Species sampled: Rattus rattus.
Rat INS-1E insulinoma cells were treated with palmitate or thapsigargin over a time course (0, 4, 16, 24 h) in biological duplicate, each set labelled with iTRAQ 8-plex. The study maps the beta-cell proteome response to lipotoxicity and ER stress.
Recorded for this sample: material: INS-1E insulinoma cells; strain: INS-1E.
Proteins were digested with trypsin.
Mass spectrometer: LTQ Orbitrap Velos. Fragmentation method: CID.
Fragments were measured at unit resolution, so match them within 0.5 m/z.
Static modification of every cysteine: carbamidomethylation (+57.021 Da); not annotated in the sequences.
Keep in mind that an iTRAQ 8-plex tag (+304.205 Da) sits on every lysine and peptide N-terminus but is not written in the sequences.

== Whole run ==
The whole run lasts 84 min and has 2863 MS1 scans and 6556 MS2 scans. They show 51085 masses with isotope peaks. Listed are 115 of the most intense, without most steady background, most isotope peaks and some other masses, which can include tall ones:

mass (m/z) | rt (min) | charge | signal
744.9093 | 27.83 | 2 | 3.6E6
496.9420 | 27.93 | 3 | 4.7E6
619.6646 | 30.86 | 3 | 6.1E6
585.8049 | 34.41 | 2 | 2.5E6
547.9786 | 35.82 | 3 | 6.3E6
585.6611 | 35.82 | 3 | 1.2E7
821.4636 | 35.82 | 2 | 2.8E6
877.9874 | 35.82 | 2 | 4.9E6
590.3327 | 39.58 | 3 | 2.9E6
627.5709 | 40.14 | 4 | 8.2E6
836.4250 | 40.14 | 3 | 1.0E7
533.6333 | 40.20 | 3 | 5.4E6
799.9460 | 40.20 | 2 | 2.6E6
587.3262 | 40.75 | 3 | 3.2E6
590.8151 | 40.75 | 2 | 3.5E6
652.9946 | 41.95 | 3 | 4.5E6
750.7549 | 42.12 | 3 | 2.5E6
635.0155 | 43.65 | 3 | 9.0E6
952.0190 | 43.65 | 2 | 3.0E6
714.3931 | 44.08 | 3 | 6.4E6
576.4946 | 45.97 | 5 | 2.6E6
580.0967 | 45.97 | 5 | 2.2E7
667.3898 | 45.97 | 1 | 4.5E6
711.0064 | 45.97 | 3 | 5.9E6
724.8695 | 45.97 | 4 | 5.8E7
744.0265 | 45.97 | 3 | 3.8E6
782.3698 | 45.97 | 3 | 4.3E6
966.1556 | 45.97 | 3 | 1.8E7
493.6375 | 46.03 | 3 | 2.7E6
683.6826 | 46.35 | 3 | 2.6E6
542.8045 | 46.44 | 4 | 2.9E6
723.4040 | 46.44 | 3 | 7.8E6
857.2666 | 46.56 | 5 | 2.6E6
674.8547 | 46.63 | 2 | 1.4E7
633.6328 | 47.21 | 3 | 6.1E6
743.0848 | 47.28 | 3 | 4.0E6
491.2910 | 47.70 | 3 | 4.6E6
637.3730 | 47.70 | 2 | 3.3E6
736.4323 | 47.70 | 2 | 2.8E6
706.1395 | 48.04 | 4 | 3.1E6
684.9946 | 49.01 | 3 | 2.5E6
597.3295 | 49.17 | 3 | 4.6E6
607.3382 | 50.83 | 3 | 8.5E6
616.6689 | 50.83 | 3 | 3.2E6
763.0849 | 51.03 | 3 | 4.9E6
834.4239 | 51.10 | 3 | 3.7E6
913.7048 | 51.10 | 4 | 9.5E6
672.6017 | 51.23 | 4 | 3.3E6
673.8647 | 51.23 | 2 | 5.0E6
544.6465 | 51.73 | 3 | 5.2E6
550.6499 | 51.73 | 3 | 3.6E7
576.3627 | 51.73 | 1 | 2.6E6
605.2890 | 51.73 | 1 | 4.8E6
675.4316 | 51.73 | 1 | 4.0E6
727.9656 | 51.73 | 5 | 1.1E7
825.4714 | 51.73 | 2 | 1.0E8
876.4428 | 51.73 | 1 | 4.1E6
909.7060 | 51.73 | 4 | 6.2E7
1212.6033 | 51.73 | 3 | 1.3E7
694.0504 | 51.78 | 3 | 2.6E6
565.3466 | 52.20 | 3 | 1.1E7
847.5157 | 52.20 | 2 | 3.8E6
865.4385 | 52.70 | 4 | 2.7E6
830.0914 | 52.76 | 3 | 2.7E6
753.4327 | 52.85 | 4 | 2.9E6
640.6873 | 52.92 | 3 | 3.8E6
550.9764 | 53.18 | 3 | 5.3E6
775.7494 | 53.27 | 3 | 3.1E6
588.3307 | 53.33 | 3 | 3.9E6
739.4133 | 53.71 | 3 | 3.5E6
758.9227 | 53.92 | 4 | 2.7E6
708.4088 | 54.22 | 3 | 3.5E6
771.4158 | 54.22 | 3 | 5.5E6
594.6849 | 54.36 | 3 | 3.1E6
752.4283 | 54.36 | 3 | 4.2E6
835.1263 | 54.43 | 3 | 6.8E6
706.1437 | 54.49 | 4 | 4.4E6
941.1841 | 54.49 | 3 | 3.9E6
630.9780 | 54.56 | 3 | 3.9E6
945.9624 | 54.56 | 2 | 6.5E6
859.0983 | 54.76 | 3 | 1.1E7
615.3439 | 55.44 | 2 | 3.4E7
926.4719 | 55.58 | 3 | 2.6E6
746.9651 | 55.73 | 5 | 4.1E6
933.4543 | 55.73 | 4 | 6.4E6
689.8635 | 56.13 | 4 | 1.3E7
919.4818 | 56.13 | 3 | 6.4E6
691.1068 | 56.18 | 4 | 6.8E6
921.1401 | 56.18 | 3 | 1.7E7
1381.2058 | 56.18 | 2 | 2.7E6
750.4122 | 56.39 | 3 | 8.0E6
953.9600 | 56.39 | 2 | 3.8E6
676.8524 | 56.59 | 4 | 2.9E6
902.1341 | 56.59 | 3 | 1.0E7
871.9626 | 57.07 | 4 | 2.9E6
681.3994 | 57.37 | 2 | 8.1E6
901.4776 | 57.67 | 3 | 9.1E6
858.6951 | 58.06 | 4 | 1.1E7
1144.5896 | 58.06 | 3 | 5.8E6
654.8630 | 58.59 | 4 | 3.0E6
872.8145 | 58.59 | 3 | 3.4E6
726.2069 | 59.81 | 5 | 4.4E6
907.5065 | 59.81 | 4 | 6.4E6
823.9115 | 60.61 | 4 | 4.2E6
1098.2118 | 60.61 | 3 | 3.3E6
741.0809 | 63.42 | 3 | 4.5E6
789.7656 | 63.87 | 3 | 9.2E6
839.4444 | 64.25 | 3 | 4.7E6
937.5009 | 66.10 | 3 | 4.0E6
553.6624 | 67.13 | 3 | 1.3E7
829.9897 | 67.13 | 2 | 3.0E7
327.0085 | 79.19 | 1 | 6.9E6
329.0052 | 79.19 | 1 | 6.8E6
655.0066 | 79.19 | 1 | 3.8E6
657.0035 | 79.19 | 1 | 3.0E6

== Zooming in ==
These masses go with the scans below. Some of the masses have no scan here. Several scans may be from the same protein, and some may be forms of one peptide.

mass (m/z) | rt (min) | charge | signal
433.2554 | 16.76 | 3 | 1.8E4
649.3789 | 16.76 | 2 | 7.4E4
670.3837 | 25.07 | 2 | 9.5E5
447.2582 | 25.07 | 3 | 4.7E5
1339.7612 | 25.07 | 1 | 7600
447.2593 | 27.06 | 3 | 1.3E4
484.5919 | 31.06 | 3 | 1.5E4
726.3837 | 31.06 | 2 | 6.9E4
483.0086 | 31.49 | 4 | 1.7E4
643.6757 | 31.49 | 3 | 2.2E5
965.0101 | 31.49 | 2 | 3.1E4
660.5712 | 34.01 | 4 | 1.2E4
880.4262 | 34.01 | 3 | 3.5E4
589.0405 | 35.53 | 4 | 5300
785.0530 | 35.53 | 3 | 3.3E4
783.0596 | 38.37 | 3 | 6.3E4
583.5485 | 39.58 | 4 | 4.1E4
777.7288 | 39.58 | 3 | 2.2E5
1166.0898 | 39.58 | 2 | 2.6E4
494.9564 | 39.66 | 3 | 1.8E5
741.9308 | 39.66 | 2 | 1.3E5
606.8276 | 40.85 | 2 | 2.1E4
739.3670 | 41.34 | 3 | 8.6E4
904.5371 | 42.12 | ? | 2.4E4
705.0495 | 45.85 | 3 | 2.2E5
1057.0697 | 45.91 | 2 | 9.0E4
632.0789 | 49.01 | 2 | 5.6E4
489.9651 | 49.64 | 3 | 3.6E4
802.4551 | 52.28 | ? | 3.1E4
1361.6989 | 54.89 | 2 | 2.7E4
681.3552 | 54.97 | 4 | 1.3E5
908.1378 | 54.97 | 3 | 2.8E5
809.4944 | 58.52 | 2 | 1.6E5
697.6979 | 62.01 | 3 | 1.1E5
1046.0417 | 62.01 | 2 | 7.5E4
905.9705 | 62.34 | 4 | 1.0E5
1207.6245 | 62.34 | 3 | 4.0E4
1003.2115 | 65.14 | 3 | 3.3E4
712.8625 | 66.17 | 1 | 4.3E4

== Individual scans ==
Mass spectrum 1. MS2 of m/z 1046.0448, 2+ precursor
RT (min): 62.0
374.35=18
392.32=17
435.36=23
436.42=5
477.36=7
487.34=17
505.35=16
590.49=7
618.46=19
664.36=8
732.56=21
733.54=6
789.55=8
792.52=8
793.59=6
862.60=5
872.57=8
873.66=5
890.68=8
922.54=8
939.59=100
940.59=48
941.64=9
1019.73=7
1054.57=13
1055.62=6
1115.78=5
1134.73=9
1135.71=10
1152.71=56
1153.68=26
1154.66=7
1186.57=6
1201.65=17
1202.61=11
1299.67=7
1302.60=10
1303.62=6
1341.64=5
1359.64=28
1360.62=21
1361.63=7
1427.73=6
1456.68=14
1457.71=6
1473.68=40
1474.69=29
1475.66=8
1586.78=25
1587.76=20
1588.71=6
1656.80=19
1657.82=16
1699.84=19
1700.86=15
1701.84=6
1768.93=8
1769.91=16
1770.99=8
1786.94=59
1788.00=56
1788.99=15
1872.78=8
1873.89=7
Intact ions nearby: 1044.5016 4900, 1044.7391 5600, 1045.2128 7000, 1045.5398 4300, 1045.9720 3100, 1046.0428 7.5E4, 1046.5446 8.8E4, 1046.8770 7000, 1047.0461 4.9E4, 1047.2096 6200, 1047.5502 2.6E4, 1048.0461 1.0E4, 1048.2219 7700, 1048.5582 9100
ID: SLLNGTFDFQNDFLR
Reliability: 99%
Source protein: Signal recognition particle receptor subunit alpha (Srpra, Q3KRC3, Rattus norvegicus)
Fragment ions:
| m/z | ion |
|---|---|
| 939.59 | y7 |
| 1786.94 | b13-NH3 |
| 1788.00 | b13-NH3+i |
| 1152.71 | b8 |
| 940.59 | y7+i |
| 1473.68 | y12 |
| 1474.69 | y12+i |
| 1359.64 | y11 |
| 1153.68 | b8+i |
| 1586.78 | y13 |
| 435.36 | y3 |
| 732.56 | b4 |
| 1360.62 | y11+i |
| 1587.76 | y13+i |
| 618.46 | b3 |
| 1656.80 | b12 |
| 1699.84 | y14 |
| 392.32 | b1 |
| 1201.65 | y9 |
| 487.34 | b2-H2O |
| 1657.82 | b12+i |
| 505.35 | b2 |
| 1700.86 | y14+i |
| 1456.68 | y12-NH3 |
| 1054.57 | y8 |
| 1202.61 | y9+i |
| 1302.60 | y10 |
| 1135.71 | b8-NH3 |
| 1134.73 | b8-H2O |
| 789.55 | b5 |
| 890.68 | b6 |
| 922.54 | y7-NH3 |
| 664.36 | y5 |
| 792.52 | y6 |
| 872.57 | b6-H2O |
| 477.36 | a2 |
| 1019.73 | b7-H2O |
| 1299.67 | b9 |
| 590.49 | a3 |
| 1303.62 | y10+i |
| 733.54 | b4+i |
| 1457.71 | y12-NH3+i |
| 1055.62 | y8+i |
| 1427.73 | b10 |
| 862.60 | a6 |
| 436.42 | y3+i |
| 1341.64 | y11-H2O |

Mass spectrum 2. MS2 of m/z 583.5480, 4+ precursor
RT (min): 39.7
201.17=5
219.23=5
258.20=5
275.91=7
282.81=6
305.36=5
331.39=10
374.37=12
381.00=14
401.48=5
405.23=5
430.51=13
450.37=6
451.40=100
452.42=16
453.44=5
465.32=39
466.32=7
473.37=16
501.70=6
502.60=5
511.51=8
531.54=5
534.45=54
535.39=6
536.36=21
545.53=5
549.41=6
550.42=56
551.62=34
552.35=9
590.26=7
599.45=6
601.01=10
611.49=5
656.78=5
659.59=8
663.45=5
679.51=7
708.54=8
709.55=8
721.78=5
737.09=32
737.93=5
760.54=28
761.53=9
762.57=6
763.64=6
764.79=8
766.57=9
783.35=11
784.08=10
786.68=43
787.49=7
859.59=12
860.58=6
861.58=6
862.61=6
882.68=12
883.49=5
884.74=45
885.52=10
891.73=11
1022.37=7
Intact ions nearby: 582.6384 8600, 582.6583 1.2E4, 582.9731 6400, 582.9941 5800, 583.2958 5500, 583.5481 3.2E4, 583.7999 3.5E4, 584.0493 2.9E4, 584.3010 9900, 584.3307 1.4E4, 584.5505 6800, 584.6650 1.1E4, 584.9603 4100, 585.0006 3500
ID: CVPVVCDSSQESEVK
Reliability: 99%
Source protein: Dehydrogenase/reductase SDR family member 1 (Dhrs1, F7F1T8, Rattus norvegicus)
Fragment ions:
| m/z | ion |
|---|---|
| 451.40 | y1 |
| 550.42 | y2 |
| 884.74 | y13²⁺ |
| 786.68 | y11²⁺ |
| 465.32 | b1 |
| 737.09 | y10²⁺ |
| 760.54 | b4 |
| 536.36 | a2 |
| 452.42 | y1+i |
| 381.00 | b4²⁺ |
| 430.51 | b5²⁺ |
| 882.68 | b13-H2O²⁺ |
| 859.59 | b5 |
| 783.35 | b11²⁺ |
| 891.73 | b13²⁺ |
| 331.39 | b3²⁺ or y3-H2O²⁺ |
| 766.57 | y4 |
| 761.53 | b4+i |
| 275.91 | y2²⁺ |
| 466.32 | b1+i |
| 679.51 | y3 |
| 860.58 | b5+i |
| 599.45 | y8²⁺ |
| 611.49 | b8²⁺ |

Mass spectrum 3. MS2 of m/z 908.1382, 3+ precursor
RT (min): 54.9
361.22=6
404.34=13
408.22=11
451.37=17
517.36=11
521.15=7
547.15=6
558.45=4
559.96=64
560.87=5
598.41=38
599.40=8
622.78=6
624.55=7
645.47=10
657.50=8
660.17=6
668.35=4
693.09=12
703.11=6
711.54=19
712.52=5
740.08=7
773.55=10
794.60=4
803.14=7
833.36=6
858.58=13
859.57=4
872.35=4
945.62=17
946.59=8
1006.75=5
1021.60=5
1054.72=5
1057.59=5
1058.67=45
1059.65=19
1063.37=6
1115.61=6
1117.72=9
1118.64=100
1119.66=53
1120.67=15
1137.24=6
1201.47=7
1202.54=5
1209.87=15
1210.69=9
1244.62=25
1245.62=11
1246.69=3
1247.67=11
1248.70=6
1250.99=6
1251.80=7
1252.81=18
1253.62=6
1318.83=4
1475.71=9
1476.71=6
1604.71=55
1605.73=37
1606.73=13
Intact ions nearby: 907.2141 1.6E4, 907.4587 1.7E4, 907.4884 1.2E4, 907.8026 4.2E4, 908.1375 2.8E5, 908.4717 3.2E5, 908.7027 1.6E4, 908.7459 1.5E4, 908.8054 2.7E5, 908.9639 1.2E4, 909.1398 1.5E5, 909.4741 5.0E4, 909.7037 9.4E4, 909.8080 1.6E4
ID: VLQQGDIGECAEPYM(+15.99)IFK
Reliability: 99%
Source protein: Dedicator of cytokinesis 7 (Dock7, A0A8I6ACL2, Rattus norvegicus)
Fragment ions:
| m/z | ion |
|---|---|
| 1118.64 | y6 |
| 559.96 | y6²⁺ |
| 1604.71 | b12 |
| 1119.66 | y6+i |
| 1058.67 | b7 |
| 598.41 | y2 |
| 1605.73 | b12+i |
| 1244.62 | b9 |
| 1059.65 | b7+i |
| 711.54 | y3 |
| 451.37 | y1 |
| 945.62 | b6 |
| 404.34 | b1 |
| 858.58 | y4 |
| 1247.67 | y7 |
| 517.36 | b2 |
| 1245.62 | b9+i |
| 773.55 | b4 |
| 645.47 | b3 |
| 1475.71 | b11 |
| 599.40 | y2+i |
| 946.59 | b6+i |
| 803.14 | b12²⁺ |
| 740.08 | y9²⁺ |
| 624.55 | y7²⁺ |
| 1115.61 | b8 |
| 1248.70 | y7+i |
| 1476.71 | b11+i |
| 703.11 | b10²⁺ |
| 1006.75 | b15²⁺ |
| 712.52 | y3+i |
| 1021.60 | y5 |
| 859.57 | y4+i |
| 1318.83 | y8 |

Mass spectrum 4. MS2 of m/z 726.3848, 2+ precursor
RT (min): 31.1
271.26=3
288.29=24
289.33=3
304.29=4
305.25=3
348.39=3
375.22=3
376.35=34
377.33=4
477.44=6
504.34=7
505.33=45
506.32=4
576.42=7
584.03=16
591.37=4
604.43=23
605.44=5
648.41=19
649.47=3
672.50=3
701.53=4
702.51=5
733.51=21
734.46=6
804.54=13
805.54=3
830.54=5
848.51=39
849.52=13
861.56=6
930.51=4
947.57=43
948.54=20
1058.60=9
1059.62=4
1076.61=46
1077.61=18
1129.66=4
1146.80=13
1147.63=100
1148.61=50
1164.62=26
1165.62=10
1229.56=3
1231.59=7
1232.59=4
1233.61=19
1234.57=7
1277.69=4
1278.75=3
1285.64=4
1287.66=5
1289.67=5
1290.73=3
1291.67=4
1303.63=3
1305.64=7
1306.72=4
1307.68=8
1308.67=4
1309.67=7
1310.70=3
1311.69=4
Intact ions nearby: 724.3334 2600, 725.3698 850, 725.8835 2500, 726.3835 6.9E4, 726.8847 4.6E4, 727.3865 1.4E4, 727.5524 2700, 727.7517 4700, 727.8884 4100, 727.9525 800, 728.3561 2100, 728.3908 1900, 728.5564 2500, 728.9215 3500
ID: AEVEAGSSELR
Reliability: 98%
Source protein: Gasdermin domain containing 1 (Predicted), isoform CRA_a (Gsdmd, A6HS22, Rattus norvegicus)
Fragment ions:
| m/z | ion |
|---|---|
| 1076.61 | y10 |
| 505.33 | b2 |
| 947.57 | y9 |
| 848.51 | y8 |
| 376.35 | b1 |
| 1164.62 | b9 |
| 288.29 | y2 |
| 604.43 | b3 |
| 733.51 | b4 |
| 648.41 | y6 |
| 1077.61 | y10+i |
| 804.54 | b5 |
| 849.52 | y8+i |
| 1165.62 | b9+i |
| 1058.60 | y10-H2O |
| 504.34 | y4 |
| 576.42 | a3 |
| 861.56 | b6 |
| 734.46 | b4+i |
| 477.44 | a2 |
| 605.44 | b3+i |
| 830.54 | y8-H2O |
| 702.51 | y7-NH3 |
| 506.32 | b2+i |
| 1277.69 | b10 |
| 701.53 | y7-H2O |
| 377.33 | b1+i |
| 591.37 | y5 |
| 805.54 | b5+i |
| 649.47 | y6+i |
| 1278.75 | b10+i |
| 348.39 | a1 |
| 271.26 | y2-NH3 |

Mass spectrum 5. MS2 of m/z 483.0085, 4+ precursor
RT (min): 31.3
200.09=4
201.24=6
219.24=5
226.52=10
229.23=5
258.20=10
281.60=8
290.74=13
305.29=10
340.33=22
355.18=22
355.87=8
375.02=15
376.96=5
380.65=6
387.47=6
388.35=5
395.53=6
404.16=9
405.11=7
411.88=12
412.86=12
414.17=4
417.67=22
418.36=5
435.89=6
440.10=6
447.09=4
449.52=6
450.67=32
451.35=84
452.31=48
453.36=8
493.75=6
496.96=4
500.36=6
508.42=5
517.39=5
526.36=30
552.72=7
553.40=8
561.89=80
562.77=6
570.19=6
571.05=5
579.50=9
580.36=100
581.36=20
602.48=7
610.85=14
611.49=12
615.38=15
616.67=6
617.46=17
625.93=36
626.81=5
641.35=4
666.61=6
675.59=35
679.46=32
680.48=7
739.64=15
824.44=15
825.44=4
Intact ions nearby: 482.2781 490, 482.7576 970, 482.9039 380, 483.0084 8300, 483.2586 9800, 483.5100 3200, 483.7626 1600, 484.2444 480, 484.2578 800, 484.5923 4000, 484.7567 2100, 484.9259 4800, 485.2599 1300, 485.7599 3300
ID: M(+15.99)QEDLNAQVEK
Reliability: 99%
Source protein: Selenoprotein S (Selenos, Q8VHV8, Rattus norvegicus)
Fragment ions:
| m/z | ion |
|---|---|
| 580.36 | y2 or b2 |
| 451.35 | y1 |
| 561.89 | b7²⁺ |
| 625.93 | b8²⁺ |
| 675.59 | y9²⁺ or b9²⁺ |
| 679.46 | y3 |
| 526.36 | b6²⁺ |
| 340.33 | y3²⁺ |
| 824.44 | b4 |
| 739.64 | y10²⁺ |
| 610.85 | y8²⁺ |
| 290.74 | y2²⁺ or b2²⁺ |
| 680.48 | y3+i |
| 825.44 | b4+i |
| 496.96 | y6²⁺ |

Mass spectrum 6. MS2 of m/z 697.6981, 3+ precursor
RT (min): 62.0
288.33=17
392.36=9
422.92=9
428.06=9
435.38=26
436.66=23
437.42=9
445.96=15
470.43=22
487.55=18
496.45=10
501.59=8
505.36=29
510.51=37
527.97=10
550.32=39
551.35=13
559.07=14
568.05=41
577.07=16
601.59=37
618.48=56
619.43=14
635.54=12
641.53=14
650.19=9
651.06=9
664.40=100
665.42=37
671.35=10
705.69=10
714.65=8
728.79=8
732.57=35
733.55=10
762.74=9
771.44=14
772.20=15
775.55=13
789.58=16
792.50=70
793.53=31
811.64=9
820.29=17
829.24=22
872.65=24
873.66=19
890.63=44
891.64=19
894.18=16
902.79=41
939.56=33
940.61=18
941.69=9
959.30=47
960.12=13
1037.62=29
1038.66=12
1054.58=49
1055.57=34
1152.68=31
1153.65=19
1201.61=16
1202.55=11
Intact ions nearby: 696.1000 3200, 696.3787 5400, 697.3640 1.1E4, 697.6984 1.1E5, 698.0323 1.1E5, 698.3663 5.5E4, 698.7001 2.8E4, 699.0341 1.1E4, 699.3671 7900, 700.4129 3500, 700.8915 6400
Same neutral mass as scan 1, at another charge and at about the same time. Shared peaks include that scan's b6, b8, y3, y5, y6, y7, y8 and y9.
ID: SLLNGTFDFQNDFLR
Reliability: 99%
Source protein: Signal recognition particle receptor subunit alpha (Srpra, Q3KRC3, Rattus norvegicus)
Fragment ions:
| m/z | ion |
|---|---|
| 664.40 | y5 |
| 792.50 | y6 |
| 618.48 | b3 |
| 1054.58 | y8 |
| 959.30 | b14²⁺ |
| 890.63 | b6 |
| 902.79 | b13²⁺ |
| 568.05 | b8-H2O²⁺ |
| 550.32 | y4 |
| 665.42 | y5+i |
| 601.59 | y9²⁺ |
| 510.51 | b7-H2O²⁺ |
| 732.57 | b4 |
| 1055.57 | y8+i |
| 939.56 | y7 |
| 1152.68 | b8 |
| 793.53 | y6+i |
| 505.36 | b2 |
| 1037.62 | b7 |
| 435.38 | y3 |
| 872.65 | b6-H2O |
| 829.24 | b12²⁺ |
| 470.43 | y7²⁺ |
| 891.64 | b6+i |
| 1153.65 | b8+i |
| 940.61 | y7+i |
| 288.33 | y2 |
| 1201.61 | y9 |
| 789.58 | b5 |
| 577.07 | b8²⁺ |
| 641.53 | b9-H2O²⁺ |
| 619.43 | b3+i |
| 771.44 | b11²⁺ or b5-H2O |
| 551.35 | y4+i |
| 1038.66 | b7+i |
| 1202.55 | y9+i |
| 705.69 | b10-H2O²⁺ |
| 733.55 | b4+i |
| 527.97 | y8²⁺ |
| 392.36 | b1 |
| 714.65 | b10²⁺ |

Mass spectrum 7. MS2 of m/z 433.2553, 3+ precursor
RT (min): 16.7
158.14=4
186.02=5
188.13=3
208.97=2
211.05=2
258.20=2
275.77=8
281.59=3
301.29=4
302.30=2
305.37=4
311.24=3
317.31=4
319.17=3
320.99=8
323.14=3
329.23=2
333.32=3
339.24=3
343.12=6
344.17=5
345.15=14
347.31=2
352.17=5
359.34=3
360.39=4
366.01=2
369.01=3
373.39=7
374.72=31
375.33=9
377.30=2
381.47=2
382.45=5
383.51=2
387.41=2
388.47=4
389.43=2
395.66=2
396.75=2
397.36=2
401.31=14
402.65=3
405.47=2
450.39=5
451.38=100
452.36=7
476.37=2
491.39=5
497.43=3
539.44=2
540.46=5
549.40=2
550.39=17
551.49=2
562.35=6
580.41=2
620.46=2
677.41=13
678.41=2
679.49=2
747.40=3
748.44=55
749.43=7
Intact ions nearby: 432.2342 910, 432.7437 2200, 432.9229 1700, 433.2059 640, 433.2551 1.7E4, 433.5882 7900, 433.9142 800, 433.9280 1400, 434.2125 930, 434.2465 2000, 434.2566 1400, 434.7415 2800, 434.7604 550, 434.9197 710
ID: DAADAVK
Reliability: 95%
Source protein: Calcium/calmodulin-dependent protein kinase type IV (Camk4, P13234, Rattus norvegicus)
Fragment ions:
| m/z | ion |
|---|---|
| 451.38 | y1 |
| 748.44 | b5 |
| 374.72 | b5²⁺ |
| 550.39 | y2 |
| 677.41 | b4 |
| 275.77 | y2²⁺ |
| 749.43 | b5+i |
| 452.36 | y1+i |
| 562.35 | b3 |
| 491.39 | b2 |
| 339.24 | b4²⁺ |
| 678.41 | b4+i |
| 551.49 | y2+i |

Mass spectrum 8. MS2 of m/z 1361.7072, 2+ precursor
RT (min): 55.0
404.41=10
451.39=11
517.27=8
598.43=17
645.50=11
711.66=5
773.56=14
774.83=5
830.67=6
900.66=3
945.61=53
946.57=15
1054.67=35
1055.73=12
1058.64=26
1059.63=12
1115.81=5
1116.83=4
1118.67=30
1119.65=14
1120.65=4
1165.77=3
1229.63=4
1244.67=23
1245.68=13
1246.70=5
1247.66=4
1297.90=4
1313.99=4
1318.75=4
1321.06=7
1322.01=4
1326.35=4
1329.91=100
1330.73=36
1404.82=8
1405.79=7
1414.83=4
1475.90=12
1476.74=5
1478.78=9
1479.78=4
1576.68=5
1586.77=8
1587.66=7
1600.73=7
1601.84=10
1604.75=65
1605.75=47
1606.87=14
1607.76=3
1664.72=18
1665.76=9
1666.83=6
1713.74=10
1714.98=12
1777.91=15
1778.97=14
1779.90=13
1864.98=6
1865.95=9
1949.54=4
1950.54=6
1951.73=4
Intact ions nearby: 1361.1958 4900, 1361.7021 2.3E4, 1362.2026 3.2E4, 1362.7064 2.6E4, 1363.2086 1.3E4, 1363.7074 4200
Same neutral mass as scan 3, in a different charge state and at about the same time. The peaks in common include scan 3's b11, b12, y1, y2, y3, y6, y7 and y8.
ID: VLQQGDIGECAEPYM(+15.99)IFK
Reliability: 99%
Source protein: Dedicator of cytokinesis 7 (Dock7, A0A8I6ACL2, Rattus norvegicus)
Fragment ions:
| m/z | ion |
|---|---|
| 1604.75 | b12 |
| 945.61 | b6 |
| 1605.75 | b12+i |
| 1118.67 | y6 |
| 1058.64 | b7 |
| 1244.67 | b9 |
| 1664.72 | y11 |
| 598.43 | y2 |
| 946.57 | b6+i |
| 1777.91 | y12 |
| 1119.65 | y6+i |
| 773.56 | b4 |
| 1778.97 | y12+i |
| 1245.68 | b9+i |
| 1059.63 | b7+i |
| 1475.90 | b11 |
| 451.39 | y1 |
| 645.50 | b3 |
| 404.41 | b1 |
| 1478.78 | y9 |
| 1665.76 | y11+i |
| 1404.82 | b10 |
| 1586.77 | b12-H2O |
| 517.27 | b2 |
| 1587.66 | b12-H2O+i |
| 1405.79 | b10+i |
| 1864.98 | b14 |
| 830.67 | b5 |
| 1476.74 | b11+i |
| 1115.81 | b8 |
| 711.66 | y3 |
| 1247.66 | y7 |
| 1318.75 | y8 |
| 1229.63 | y7-H2O |
| 1116.83 | b8+i |
| 1479.78 | y9+i |

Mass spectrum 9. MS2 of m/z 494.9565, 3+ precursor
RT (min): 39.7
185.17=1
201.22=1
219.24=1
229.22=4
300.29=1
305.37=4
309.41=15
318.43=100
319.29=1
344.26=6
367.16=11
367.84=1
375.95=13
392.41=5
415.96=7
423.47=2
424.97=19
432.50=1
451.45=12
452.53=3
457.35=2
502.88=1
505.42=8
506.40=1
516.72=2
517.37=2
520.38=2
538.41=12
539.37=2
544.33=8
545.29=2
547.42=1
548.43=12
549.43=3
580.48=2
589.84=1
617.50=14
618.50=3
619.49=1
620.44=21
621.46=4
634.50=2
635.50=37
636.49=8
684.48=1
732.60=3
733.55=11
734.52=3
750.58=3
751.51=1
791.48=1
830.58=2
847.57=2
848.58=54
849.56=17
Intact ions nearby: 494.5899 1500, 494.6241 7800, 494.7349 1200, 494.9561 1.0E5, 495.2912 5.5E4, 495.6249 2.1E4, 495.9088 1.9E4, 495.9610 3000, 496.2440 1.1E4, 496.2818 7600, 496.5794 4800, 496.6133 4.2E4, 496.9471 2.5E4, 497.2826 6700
ID: SLDLDPSK
Reliability: 99%
Source protein: 3-ketoacyl-CoA thiolase, mitochondrial (Acaa2, P13437, Rattus norvegicus)
Fragment ions:
| m/z | ion |
|---|---|
| 318.43 | y3²⁺ |
| 848.58 | b5 |
| 635.50 | y3 |
| 620.44 | b3 |
| 424.97 | b5²⁺ |
| 849.56 | b5+i |
| 617.50 | y3-H2O |
| 375.95 | y4²⁺ |
| 451.45 | y1 |
| 538.41 | y2 |
| 733.55 | b4 |
| 636.49 | y3+i |
| 505.42 | b2 |
| 415.96 | b5-H2O²⁺ |
| 392.41 | b1 |
| 621.46 | b3+i |
| 750.58 | y4 |
| 734.52 | b4+i |
| 452.53 | y1+i |
| 732.60 | y4-H2O |
| 520.38 | y2-H2O |
| 539.37 | y2+i |
| 506.40 | b2+i |
| 751.51 | y4+i |

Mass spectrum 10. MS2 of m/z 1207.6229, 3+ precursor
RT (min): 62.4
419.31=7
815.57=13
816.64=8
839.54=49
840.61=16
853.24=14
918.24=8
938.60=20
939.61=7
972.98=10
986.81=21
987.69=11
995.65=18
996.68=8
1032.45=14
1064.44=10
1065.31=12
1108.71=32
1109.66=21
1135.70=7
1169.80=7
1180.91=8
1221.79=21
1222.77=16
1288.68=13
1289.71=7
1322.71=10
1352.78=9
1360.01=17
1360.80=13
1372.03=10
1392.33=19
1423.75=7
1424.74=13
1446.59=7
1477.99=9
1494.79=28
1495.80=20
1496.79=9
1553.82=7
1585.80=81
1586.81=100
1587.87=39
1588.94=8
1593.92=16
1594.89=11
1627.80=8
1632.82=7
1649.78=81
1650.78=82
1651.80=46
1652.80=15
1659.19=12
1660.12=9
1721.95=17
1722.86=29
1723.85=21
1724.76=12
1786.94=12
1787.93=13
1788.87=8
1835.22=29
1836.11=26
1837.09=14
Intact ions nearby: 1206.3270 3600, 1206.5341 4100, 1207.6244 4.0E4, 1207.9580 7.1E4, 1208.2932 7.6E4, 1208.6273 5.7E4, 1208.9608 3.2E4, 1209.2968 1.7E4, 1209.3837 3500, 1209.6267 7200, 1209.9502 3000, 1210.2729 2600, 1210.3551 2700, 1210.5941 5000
ID: NTFGDVGLLTGDVQLHPEASCLIM(+15.99)TTEILR
Reliability: 99%
Source protein: SKI2 subunit of superkiller complex (Skic2, A0ABK0KVJ4, Rattus norvegicus)
Fragment ions:
| m/z | ion |
|---|---|
| 1650.78 | y14+i |
| 1649.78 | y14 |
| 839.54 | b5 |
| 1108.71 | b8 |
| 1835.22 | b15 |
| 1494.79 | b12 |
| 1836.11 | b15+i |
| 1221.79 | b9 |
| 1109.66 | b8+i |
| 986.81 | b16²⁺ |
| 938.60 | b6 |
| 995.65 | b7 |
| 1721.95 | b14 |
| 840.61 | b5+i |
| 1593.92 | b13 |
| 1222.77 | b9+i |
| 1787.93 | y15+i |
| 1786.94 | y15 |
| 1594.89 | b13+i |
| 1322.71 | b10 |
| 1372.03 | b23²⁺ |
| 1064.44 | y18²⁺ |
| 1352.78 | y11 |
| 1477.99 | y27²⁺ |
| 918.24 | b15²⁺ |
| 996.68 | b7+i |
| 419.31 | b1 |
| 939.61 | b6+i |
| 1423.75 | y12 |
| 1632.82 | y14-NH3 |
| 1169.80 | b20-H2O²⁺ |

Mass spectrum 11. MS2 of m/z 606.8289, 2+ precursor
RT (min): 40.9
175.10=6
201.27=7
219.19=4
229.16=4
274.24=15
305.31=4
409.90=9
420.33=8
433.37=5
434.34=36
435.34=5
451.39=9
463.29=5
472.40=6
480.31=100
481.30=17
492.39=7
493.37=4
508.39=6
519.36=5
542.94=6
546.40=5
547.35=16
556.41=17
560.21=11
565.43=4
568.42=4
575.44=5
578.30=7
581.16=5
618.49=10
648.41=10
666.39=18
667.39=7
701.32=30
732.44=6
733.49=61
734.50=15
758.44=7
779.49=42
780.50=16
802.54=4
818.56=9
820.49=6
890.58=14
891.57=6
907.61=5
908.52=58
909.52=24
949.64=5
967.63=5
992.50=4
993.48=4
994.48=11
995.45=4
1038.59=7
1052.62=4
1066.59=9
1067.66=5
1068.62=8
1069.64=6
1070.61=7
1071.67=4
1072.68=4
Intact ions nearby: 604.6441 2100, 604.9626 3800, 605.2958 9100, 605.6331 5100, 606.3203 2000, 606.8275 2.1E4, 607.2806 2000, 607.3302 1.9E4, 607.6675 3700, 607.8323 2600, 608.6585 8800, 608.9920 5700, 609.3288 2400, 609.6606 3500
ID: ELADSFAR
Reliability: 99%
Source protein: Huntingtin interacting protein 1 (Hip1, A0A8I6GA90, Rattus norvegicus)
Fragment ions:
| m/z | ion |
|---|---|
| 480.31 | y4 |
| 733.49 | b4 |
| 779.49 | y7 |
| 434.34 | b1 |
| 666.39 | y6 |
| 481.30 | y4+i |
| 547.35 | b2 |
| 780.50 | y7+i |
| 734.50 | b4+i |
| 648.41 | y6-H2O |
| 618.49 | b3 |
| 578.30 | y5-NH3 |
| 667.39 | y6+i |
| 1038.59 | b7 |
| 820.49 | b5 |
| 175.10 | y1 |
| 519.36 | a2 |
| 949.64 | b6-H2O |
| 435.34 | b1+i |
| 967.63 | b6 |
| 463.29 | y4-NH3 |
| 802.54 | b5-H2O |
| 229.16 | y2-NH3 |

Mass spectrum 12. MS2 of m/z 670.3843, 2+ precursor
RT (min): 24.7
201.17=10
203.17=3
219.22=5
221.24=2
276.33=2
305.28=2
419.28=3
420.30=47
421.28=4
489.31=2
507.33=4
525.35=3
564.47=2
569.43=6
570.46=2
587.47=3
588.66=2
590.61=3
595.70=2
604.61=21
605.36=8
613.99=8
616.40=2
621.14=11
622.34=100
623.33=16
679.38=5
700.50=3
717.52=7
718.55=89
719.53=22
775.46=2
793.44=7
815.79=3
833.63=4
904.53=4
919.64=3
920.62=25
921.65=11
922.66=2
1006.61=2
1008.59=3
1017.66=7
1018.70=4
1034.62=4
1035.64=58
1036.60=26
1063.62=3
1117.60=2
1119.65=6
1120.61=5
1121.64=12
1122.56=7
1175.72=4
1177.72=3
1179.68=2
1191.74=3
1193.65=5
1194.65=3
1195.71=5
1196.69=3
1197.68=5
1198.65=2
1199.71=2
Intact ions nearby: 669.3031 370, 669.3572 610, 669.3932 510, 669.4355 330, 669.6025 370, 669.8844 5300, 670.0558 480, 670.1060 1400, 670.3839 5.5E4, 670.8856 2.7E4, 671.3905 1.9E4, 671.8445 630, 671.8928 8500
ID: DSDGPKL
Reliability: 99%
Source protein: Protein HTATIP2 (Htatip2, B0BNF8, Rattus norvegicus)
Fragment ions:
| m/z | ion |
|---|---|
| 622.34 | b3 |
| 718.55 | y4 |
| 420.30 | b1 |
| 920.62 | y6 |
| 719.53 | y4+i |
| 623.33 | b3+i |
| 921.65 | y6+i |
| 679.38 | b4 |
| 833.63 | y5 |
| 507.33 | b2 |
| 421.28 | b1+i |
| 700.50 | y4-H2O |
| 1191.74 | b6-NH3 |
| 564.47 | y2 |
| 489.31 | b2-H2O |

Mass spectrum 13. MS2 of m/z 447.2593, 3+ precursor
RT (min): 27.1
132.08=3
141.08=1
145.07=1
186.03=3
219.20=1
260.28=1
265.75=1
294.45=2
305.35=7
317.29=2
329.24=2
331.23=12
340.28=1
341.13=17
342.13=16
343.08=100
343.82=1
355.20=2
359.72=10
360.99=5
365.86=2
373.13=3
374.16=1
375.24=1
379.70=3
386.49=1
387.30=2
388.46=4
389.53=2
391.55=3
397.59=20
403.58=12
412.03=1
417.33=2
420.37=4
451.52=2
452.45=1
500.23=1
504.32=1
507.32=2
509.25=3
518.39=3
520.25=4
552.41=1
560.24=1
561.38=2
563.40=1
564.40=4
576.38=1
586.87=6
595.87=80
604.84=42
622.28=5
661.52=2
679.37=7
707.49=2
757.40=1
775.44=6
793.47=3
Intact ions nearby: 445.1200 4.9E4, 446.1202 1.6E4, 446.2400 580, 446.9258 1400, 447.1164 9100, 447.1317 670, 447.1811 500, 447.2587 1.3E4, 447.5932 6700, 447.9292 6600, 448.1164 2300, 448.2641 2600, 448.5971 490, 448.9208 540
The same neutral mass as scan 12, in a different charge state, but 2 min later. The peaks in common include that scan's b1, b3, b4 and y2.
ID: DSDGPKL
Reliability: 99%
Source protein: Protein HTATIP2 (Htatip2, B0BNF8, Rattus norvegicus)
Fragment ions:
| m/z | ion |
|---|---|
| 595.87 | b6-H2O²⁺ |
| 604.84 | b6²⁺ |
| 331.23 | b4-H2O²⁺ or y3²⁺ |
| 359.72 | y4²⁺ |
| 679.37 | b4 |
| 622.28 | b3 |
| 564.40 | y2 |
| 420.37 | b1 |
| 379.70 | b5-H2O²⁺ |
| 132.08 | y1 |
| 661.52 | y3 |

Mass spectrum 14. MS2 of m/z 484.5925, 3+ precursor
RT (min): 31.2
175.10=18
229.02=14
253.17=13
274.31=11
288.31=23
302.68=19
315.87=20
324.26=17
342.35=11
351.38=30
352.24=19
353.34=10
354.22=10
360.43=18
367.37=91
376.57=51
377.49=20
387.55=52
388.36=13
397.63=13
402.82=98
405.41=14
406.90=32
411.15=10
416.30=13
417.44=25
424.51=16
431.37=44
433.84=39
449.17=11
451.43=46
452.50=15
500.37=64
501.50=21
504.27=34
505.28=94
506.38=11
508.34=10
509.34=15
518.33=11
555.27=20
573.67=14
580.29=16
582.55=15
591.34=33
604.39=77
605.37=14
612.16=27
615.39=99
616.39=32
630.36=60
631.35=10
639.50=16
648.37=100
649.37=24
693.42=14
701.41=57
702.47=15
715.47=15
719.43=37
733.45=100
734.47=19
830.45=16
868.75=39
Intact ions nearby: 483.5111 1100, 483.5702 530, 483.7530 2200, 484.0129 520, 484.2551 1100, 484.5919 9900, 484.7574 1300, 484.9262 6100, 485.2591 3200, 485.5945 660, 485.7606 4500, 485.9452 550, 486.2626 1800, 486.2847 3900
The same neutral mass as scan 4, in a different charge state and at about the same time. Shared peaks include that scan's b2, b3, b4, y2, y4, y5 and y6.
ID: AEVEAGSSELR
Reliability: 99%
Source protein: Gasdermin domain containing 1 (Predicted), isoform CRA_a (Gsdmd, A6HS22, Rattus norvegicus)
Fragment ions:
| m/z | ion |
|---|---|
| 648.37 | y6 |
| 733.45 | b4 |
| 402.82 | b5²⁺ |
| 505.28 | b2 |
| 604.39 | b3 |
| 431.37 | b6²⁺ |
| 719.43 | y7 |
| 504.27 | y4 |
| 591.34 | y5 |
| 649.37 | y6+i |
| 288.31 | y2 |
| 734.47 | b4+i |
| 175.10 | y1 |
| 360.43 | y7²⁺ |
| 639.50 | b10²⁺ |
| 715.47 | b4-H2O |
| 509.34 | b8-H2O²⁺ |
| 605.37 | b3+i |
| 518.33 | b8²⁺ |
| 506.38 | b2+i |

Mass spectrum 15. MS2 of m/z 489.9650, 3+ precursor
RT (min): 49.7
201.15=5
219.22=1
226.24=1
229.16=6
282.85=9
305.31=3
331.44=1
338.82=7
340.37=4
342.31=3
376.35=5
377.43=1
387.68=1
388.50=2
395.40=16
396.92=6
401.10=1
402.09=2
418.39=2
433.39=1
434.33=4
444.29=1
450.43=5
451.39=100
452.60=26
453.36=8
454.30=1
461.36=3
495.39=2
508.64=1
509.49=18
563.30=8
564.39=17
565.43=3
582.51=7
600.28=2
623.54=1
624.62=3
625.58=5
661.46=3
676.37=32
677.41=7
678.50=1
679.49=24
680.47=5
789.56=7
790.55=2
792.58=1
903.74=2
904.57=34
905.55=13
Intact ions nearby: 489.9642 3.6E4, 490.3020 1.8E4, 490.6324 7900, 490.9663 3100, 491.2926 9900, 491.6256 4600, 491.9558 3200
ID: EELLDIK
Reliability: 35%
Other contenders: EELLDLK [30%]; EELIDLK [30%]
These differ only by I and L, which have the same mass.
Source protein: Xanthine dehydrogenase/oxidase (Xdh, P22985, Rattus norvegicus)
Fragment ions, taking the likeliest candidate:
| m/z | ion |
|---|---|
| 451.39 | y1 |
| 904.57 | b5 |
| 676.37 | b3 |
| 679.49 | y3 |
| 509.49 | b6²⁺ |
| 564.39 | y2 |
| 395.40 | b4²⁺ |
| 905.55 | b5+i |
| 282.85 | y2²⁺ |
| 563.30 | b2 |
| 677.41 | b3+i |
| 789.56 | b4 |
| 396.92 | y4²⁺ |
| 680.47 | y3+i |
| 340.37 | y3²⁺ |
| 661.46 | y3-H2O |
| 565.43 | y2+i |
| 790.55 | b4+i |
| 792.58 | y4 |

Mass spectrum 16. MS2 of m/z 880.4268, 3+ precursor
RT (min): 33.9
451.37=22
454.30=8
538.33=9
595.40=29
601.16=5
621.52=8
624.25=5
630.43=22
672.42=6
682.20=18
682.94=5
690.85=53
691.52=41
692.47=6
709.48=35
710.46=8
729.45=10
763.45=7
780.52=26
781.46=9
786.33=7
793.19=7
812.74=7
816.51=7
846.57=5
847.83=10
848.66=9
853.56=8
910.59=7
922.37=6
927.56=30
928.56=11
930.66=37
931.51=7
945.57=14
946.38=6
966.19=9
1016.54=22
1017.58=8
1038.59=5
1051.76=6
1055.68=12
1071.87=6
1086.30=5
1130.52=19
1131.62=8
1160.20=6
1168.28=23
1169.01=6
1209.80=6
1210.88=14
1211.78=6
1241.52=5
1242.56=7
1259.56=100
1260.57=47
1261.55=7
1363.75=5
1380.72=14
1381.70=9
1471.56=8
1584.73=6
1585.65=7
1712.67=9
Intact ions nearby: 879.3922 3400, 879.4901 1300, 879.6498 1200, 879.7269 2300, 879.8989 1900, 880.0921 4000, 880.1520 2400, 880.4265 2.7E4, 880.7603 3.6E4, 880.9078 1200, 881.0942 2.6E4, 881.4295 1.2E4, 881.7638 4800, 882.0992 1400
ID: SSSYSEANEPDLQM(+15.99)ANGSK
Reliability: 99%
Source protein: Disabled homolog 2-interacting protein (Dab2ip, Q6P730, Rattus norvegicus)
Fragment ions:
| m/z | ion |
|---|---|
| 1259.56 | b9 |
| 690.85 | y10²⁺ |
| 1260.57 | b9+i |
| 930.66 | b14²⁺ |
| 709.48 | y4 |
| 927.56 | y6 |
| 595.40 | y3 |
| 780.52 | y5 |
| 630.43 | b9²⁺ |
| 1016.54 | b7 |
| 451.37 | y1 |
| 1130.52 | b8 |
| 1380.72 | y10 |
| 945.57 | b6 |
| 1055.68 | y7 |
| 928.56 | y6+i |
| 729.45 | b4 |
| 847.83 | y13²⁺ or b13-H2O²⁺ |
| 538.33 | y2 or a3 |
| 781.46 | y5+i |
| 966.19 | b15²⁺ |
| 1381.70 | y10+i |
| 1017.58 | b7+i |
| 621.52 | b9-H2O²⁺ |
| 1471.56 | b11 |
| 1131.62 | b8+i |
| 710.46 | y4+i |
| 816.51 | b5 |
| 1242.56 | b9-NH3 |
| 812.74 | y12²⁺ |
| 1585.65 | b12+i |
| 763.45 | y5-NH3 |
| 910.59 | y6-NH3 |
| 946.38 | b6+i |
| 1584.73 | b12 |
| 1051.76 | b17²⁺ |
| 1363.75 | y10-NH3 |
| 1241.52 | b9-H2O |
| 1038.59 | y7-NH3 |

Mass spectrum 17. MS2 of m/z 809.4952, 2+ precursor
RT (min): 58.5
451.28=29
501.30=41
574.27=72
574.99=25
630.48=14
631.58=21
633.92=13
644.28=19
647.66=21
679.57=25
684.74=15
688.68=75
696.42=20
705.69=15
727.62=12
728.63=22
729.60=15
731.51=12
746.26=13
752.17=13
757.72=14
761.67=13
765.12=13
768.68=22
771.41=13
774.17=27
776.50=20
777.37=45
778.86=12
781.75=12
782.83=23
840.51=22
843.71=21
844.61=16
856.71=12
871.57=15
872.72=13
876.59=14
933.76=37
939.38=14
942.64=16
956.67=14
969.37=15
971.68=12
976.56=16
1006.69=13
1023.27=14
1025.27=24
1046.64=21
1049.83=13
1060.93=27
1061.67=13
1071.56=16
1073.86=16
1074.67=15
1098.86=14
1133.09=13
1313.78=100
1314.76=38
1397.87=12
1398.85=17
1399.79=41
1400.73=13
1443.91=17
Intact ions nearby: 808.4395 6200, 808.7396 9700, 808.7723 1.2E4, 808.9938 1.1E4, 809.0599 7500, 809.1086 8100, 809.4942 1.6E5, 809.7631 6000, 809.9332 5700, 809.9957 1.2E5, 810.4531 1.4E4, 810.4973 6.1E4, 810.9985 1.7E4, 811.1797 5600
ID: none found

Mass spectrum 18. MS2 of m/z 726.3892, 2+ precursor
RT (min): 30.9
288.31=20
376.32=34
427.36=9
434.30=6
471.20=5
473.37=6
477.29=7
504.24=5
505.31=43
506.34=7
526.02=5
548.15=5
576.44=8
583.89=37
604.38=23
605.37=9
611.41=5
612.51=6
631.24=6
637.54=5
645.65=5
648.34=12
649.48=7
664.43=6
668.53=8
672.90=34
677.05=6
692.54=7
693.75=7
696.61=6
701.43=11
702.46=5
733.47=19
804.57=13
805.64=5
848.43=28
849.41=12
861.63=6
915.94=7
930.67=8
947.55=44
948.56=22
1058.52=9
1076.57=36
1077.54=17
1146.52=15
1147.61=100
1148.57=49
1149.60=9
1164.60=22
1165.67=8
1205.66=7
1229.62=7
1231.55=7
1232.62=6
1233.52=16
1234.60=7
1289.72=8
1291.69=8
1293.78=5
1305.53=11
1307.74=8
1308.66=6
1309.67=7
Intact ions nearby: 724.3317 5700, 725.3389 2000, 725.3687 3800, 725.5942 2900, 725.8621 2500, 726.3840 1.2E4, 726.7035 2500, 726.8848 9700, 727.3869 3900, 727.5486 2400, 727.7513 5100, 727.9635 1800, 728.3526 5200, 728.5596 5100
Same neutral mass as scan 14, at another charge and at about the same time. The peaks in common include that scan's b2, b3, b4, y2, y4 and y6.
ID: AEVEAGSSELR
Reliability: 90%
Source protein: Gasdermin domain containing 1 (Predicted), isoform CRA_a (Gsdmd, A6HS22, Rattus norvegicus)
Fragment ions:
| m/z | ion |
|---|---|
| 947.55 | y9 |
| 505.31 | b2 |
| 1076.57 | y10 |
| 376.32 | b1 |
| 848.43 | y8 |
| 604.38 | b3 |
| 948.56 | b7 |
| 1164.60 | b9 |
| 288.31 | y2 |
| 733.47 | b4 |
| 1077.54 | y10+i |
| 1146.52 | b9-H2O |
| 804.57 | b5 |
| 849.41 | y8+i |
| 648.34 | y6 |
| 701.43 | y7-H2O |
| 605.37 | b3+i |
| 1058.52 | y10-H2O |
| 1165.67 | b9+i |
| 576.44 | a3 |
| 477.29 | a2 |
| 506.34 | b2+i |
| 861.63 | b6 |
| 504.24 | y4 |
| 805.64 | b5+i |

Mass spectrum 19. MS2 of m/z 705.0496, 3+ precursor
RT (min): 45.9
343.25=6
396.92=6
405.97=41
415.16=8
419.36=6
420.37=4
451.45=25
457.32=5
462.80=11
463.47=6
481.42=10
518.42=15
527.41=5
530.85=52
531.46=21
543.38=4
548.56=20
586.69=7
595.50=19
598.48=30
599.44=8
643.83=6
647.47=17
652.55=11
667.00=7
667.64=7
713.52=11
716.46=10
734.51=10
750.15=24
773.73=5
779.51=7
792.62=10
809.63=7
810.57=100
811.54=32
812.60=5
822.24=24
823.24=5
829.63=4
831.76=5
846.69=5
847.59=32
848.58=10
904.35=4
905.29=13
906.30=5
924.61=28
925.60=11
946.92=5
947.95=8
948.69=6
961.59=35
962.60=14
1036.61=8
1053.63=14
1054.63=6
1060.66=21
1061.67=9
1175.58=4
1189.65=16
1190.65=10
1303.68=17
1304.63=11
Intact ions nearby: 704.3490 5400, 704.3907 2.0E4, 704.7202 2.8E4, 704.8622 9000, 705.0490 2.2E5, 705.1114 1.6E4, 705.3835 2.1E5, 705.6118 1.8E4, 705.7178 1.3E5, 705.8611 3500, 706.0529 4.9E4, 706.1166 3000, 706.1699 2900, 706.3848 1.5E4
ID: NVESINVENPDFK
Reliability: 99%
Source protein: NAD-dependent protein deacetylase sirtuin-1 (Sirt1, A0A0G2JZ79, Rattus norvegicus)
Fragment ions:
| m/z | ion |
|---|---|
| 810.57 | y4 |
| 530.85 | b7²⁺ |
| 405.97 | y4²⁺ |
| 961.59 | b6 |
| 847.59 | b5 |
| 811.54 | y4+i |
| 598.48 | y2 |
| 924.61 | y5 |
| 451.45 | y1 |
| 1060.66 | b7 |
| 595.50 | b8²⁺ |
| 1303.68 | b9 |
| 647.47 | b3 |
| 1189.65 | b8 |
| 518.42 | b2 |
| 962.60 | b6+i |
| 1053.63 | y6 |
| 1304.63 | b9+i |
| 925.60 | y5+i |
| 462.80 | y5²⁺ |
| 713.52 | y3 |
| 652.55 | b9²⁺ |
| 734.51 | b4 |
| 792.62 | y4-H2O |
| 481.42 | b6²⁺ |
| 848.58 | b5+i |
| 716.46 | b4-H2O |
| 1190.65 | b8+i |
| 1061.67 | b7+i |
| 1036.61 | y6-NH3 |
| 599.44 | y2+i |
| 419.36 | b1 |
| 1054.63 | y6+i |
| 527.41 | y6²⁺ |
| 829.63 | b5-H2O |

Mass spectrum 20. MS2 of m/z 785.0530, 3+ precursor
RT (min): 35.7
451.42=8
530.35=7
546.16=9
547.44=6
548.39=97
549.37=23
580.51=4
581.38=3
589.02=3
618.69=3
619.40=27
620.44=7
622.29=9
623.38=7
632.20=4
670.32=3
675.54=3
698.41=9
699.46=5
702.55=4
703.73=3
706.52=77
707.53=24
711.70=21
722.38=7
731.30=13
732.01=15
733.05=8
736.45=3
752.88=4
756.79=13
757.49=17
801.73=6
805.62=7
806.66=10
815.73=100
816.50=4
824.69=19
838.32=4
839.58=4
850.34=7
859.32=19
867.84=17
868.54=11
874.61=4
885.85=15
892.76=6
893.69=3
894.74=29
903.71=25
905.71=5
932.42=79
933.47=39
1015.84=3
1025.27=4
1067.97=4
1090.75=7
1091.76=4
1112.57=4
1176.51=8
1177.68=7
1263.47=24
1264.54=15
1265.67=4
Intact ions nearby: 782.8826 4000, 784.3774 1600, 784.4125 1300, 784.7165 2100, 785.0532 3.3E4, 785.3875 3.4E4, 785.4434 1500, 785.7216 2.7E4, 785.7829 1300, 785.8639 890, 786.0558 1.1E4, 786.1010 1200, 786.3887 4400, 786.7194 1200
ID: SDDYM(+15.99)PM(+15.99)SPTSVSAPK
Reliability: 99%
Source protein: Insulin receptor substrate 2 (Irs2, F1MAL5, Rattus norvegicus)
Fragment ions:
| m/z | ion |
|---|---|
| 815.73 | b12-H2O²⁺ |
| 548.39 | y2 |
| 932.42 | b5 |
| 706.52 | y4 |
| 933.47 | b5+i |
| 619.40 | y3 |
| 903.71 | b14²⁺ |
| 1263.47 | b8 |
| 707.53 | y4+i |
| 549.37 | y2+i |
| 711.70 | y11²⁺ |
| 824.69 | b12²⁺ |
| 867.84 | b13²⁺ |
| 1264.54 | b8+i |
| 731.30 | b10²⁺ |
| 546.16 | y8²⁺ |
| 622.29 | b3 |
| 451.42 | y1 |
| 1176.51 | b7 |
| 620.44 | y3+i |
| 1090.75 | y8 |
| 530.35 | y2-H2O |
| 805.62 | y5 |
| 874.61 | y6-H2O |
| 1091.76 | y8+i |

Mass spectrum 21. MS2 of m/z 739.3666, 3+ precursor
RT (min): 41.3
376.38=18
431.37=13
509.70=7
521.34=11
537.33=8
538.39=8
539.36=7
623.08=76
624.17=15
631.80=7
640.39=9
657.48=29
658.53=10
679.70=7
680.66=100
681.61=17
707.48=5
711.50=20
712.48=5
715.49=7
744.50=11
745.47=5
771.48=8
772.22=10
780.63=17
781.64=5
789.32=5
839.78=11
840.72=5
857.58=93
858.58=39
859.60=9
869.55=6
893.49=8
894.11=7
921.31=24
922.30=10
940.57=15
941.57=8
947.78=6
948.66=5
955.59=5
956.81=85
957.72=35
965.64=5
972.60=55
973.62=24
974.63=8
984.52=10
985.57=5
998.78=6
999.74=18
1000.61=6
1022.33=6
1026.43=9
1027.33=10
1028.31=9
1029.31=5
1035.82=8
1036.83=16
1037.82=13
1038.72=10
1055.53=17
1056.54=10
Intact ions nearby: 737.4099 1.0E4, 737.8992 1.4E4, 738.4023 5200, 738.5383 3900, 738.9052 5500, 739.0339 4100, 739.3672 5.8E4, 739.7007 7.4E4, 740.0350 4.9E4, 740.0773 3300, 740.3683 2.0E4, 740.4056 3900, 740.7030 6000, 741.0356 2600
ID: AYTGREFDDLSPEQQR
Reliability: 99%
Source protein: Sarcoplasmic/endoplasmic reticulum calcium ATPase 3 (Atp2a3, P18596, Rattus norvegicus)
Fragment ions:
| m/z | ion |
|---|---|
| 680.66 | b9²⁺ |
| 857.58 | y7 |
| 623.08 | b8²⁺ |
| 972.60 | y8 |
| 858.58 | y7+i |
| 657.48 | y5 |
| 973.62 | y8+i |
| 921.31 | y15²⁺ |
| 376.38 | b1 |
| 780.63 | b11²⁺ |
| 431.37 | y3 |
| 744.50 | y6 |
| 839.78 | y14²⁺ |
| 658.53 | y5+i |
| 640.39 | b3 or y5-NH3 |
| 771.48 | b11-H2O²⁺ |
| 893.49 | b13²⁺ |
| 955.59 | y8-NH3 |
| 745.47 | y6+i |
| 965.64 | b6-NH3 |

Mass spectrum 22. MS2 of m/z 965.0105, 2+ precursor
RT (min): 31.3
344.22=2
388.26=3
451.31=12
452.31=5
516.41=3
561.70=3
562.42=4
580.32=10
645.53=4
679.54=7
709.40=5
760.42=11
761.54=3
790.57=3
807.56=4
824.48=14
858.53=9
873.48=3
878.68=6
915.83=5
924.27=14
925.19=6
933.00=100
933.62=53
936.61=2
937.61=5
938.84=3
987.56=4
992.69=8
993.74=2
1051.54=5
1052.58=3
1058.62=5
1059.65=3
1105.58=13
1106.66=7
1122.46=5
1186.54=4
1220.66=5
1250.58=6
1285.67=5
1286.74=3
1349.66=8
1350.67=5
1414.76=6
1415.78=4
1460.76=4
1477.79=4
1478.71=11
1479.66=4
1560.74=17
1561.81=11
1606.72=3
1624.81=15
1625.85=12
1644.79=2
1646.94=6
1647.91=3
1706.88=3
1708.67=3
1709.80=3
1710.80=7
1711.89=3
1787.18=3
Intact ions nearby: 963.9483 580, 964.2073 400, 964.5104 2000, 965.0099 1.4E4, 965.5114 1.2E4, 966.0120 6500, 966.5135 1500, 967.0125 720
Same neutral mass as scan 5, at another charge and at about the same time. Shared peaks include that scan's b4, y1 and y3.
ID: M(+15.99)QEDLNAQVEK
Reliability: 99%
Source protein: Selenoprotein S (Selenos, Q8VHV8, Rattus norvegicus)
Fragment ions:
| m/z | ion |
|---|---|
| 824.48 | b4 |
| 1105.58 | y7 |
| 451.31 | y1 |
| 1478.71 | b10 |
| 580.32 | b2 or y2 |
| 992.69 | y6 |
| 1106.66 | y7+i |
| 679.54 | y3 |
| 1250.58 | b8 |
| 709.40 | b3 |
| 1051.54 | b6 |
| 1220.66 | y8 |
| 1122.46 | b7 |
| 807.56 | y4 |
| 1477.79 | y10 |
| 1479.66 | b10+i |
| 1052.58 | b6+i |
| 993.74 | y6+i |

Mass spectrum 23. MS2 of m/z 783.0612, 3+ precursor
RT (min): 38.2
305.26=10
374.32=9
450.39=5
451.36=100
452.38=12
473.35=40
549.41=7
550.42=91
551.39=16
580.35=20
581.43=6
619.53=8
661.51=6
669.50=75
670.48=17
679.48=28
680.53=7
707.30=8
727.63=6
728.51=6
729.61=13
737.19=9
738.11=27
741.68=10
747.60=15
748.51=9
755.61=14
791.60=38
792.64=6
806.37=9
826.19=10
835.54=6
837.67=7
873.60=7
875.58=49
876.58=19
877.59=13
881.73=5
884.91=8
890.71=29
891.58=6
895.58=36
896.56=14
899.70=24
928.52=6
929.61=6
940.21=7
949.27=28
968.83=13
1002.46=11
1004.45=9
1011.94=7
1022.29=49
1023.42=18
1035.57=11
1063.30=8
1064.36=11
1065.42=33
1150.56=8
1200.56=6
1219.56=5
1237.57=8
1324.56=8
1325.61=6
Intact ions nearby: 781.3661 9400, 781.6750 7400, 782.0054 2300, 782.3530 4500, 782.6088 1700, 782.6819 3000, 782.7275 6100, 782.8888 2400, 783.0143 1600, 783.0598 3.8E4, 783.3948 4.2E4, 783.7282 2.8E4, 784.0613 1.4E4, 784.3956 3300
ID: none found

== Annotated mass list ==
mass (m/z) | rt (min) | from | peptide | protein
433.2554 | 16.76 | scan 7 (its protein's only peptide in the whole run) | DAADAVK | Camk4 (rests on one peptide)
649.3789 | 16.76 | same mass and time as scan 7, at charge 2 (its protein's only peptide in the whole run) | DAADAVK | Camk4 (rests on one peptide)
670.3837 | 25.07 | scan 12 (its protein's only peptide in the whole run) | DSDGPKL | Htatip2 (rests on one peptide)
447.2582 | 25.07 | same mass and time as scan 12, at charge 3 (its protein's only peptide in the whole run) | DSDGPKL | Htatip2 (rests on one peptide)
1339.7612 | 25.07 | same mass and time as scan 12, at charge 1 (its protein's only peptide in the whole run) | DSDGPKL | Htatip2 (rests on one peptide)
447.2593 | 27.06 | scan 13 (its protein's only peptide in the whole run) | DSDGPKL | Htatip2 (rests on one peptide)
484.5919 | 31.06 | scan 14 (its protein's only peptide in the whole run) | AEVEAGSSELR | Gsdmd (rests on one peptide)
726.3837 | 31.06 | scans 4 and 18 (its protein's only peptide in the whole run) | AEVEAGSSELR | Gsdmd (rests on one peptide)
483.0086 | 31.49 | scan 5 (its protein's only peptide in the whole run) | M(+15.99)QEDLNAQVEK | Selenos (rests on one peptide)
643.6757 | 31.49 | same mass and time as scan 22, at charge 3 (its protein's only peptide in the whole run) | M(+15.99)QEDLNAQVEK | Selenos (rests on one peptide)
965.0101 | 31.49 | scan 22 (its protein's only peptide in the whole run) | M(+15.99)QEDLNAQVEK | Selenos (rests on one peptide)
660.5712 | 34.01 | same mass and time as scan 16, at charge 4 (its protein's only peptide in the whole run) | SSSYSEANEPDLQM(+15.99)ANGSK | Dab2ip (rests on one peptide)
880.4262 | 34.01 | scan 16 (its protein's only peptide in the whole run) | SSSYSEANEPDLQM(+15.99)ANGSK | Dab2ip (rests on one peptide)
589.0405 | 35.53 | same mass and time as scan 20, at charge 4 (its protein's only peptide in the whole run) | SDDYM(+15.99)PM(+15.99)SPTSVSAPK | Irs2 (rests on one peptide)
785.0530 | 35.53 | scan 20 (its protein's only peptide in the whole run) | SDDYM(+15.99)PM(+15.99)SPTSVSAPK | Irs2 (rests on one peptide)
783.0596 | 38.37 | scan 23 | unlabelled | -
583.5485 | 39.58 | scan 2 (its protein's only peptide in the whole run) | CVPVVCDSSQESEVK | Dhrs1 (rests on one peptide)
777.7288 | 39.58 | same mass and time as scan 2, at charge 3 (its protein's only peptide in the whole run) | CVPVVCDSSQESEVK | Dhrs1 (rests on one peptide)
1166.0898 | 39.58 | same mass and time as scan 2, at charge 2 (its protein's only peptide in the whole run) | CVPVVCDSSQESEVK | Dhrs1 (rests on one peptide)
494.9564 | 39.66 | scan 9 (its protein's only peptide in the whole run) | SLDLDPSK | Acaa2 (rests on one peptide)
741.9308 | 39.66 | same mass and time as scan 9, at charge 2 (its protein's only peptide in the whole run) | SLDLDPSK | Acaa2 (rests on one peptide)
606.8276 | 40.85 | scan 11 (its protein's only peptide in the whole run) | ELADSFAR | Hip1 (rests on one peptide)
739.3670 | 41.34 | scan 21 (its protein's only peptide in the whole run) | AYTGREFDDLSPEQQR | Atp2a3 (rests on one peptide)
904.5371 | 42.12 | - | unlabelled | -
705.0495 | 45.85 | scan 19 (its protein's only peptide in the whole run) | NVESINVENPDFK | Sirt1 (rests on one peptide)
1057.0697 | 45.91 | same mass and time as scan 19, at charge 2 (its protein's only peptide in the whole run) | NVESINVENPDFK | Sirt1 (rests on one peptide)
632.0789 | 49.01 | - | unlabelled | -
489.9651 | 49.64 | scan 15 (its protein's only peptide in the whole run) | EELLDIK (I or L uncertain) | Xdh (rests on one peptide)
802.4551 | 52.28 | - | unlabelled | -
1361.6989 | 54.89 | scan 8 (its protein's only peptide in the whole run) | VLQQGDIGECAEPYM(+15.99)IFK | Dock7 (rests on one peptide)
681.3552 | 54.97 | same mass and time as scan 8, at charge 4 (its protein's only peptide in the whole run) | VLQQGDIGECAEPYM(+15.99)IFK | Dock7 (rests on one peptide)
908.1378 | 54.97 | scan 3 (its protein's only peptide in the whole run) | VLQQGDIGECAEPYM(+15.99)IFK | Dock7 (rests on one peptide)
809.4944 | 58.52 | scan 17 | unlabelled | -
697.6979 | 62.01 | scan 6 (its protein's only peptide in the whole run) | SLLNGTFDFQNDFLR | Srpra (rests on one peptide)
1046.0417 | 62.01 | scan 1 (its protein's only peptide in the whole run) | SLLNGTFDFQNDFLR | Srpra (rests on one peptide)
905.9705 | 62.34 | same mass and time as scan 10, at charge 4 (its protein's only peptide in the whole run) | NTFGDVGLLTGDVQLHPEASCLIM(+15.99)TTEILR | Skic2 (rests on one peptide)
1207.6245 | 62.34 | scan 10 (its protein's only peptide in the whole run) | NTFGDVGLLTGDVQLHPEASCLIM(+15.99)TTEILR | Skic2 (rests on one peptide)
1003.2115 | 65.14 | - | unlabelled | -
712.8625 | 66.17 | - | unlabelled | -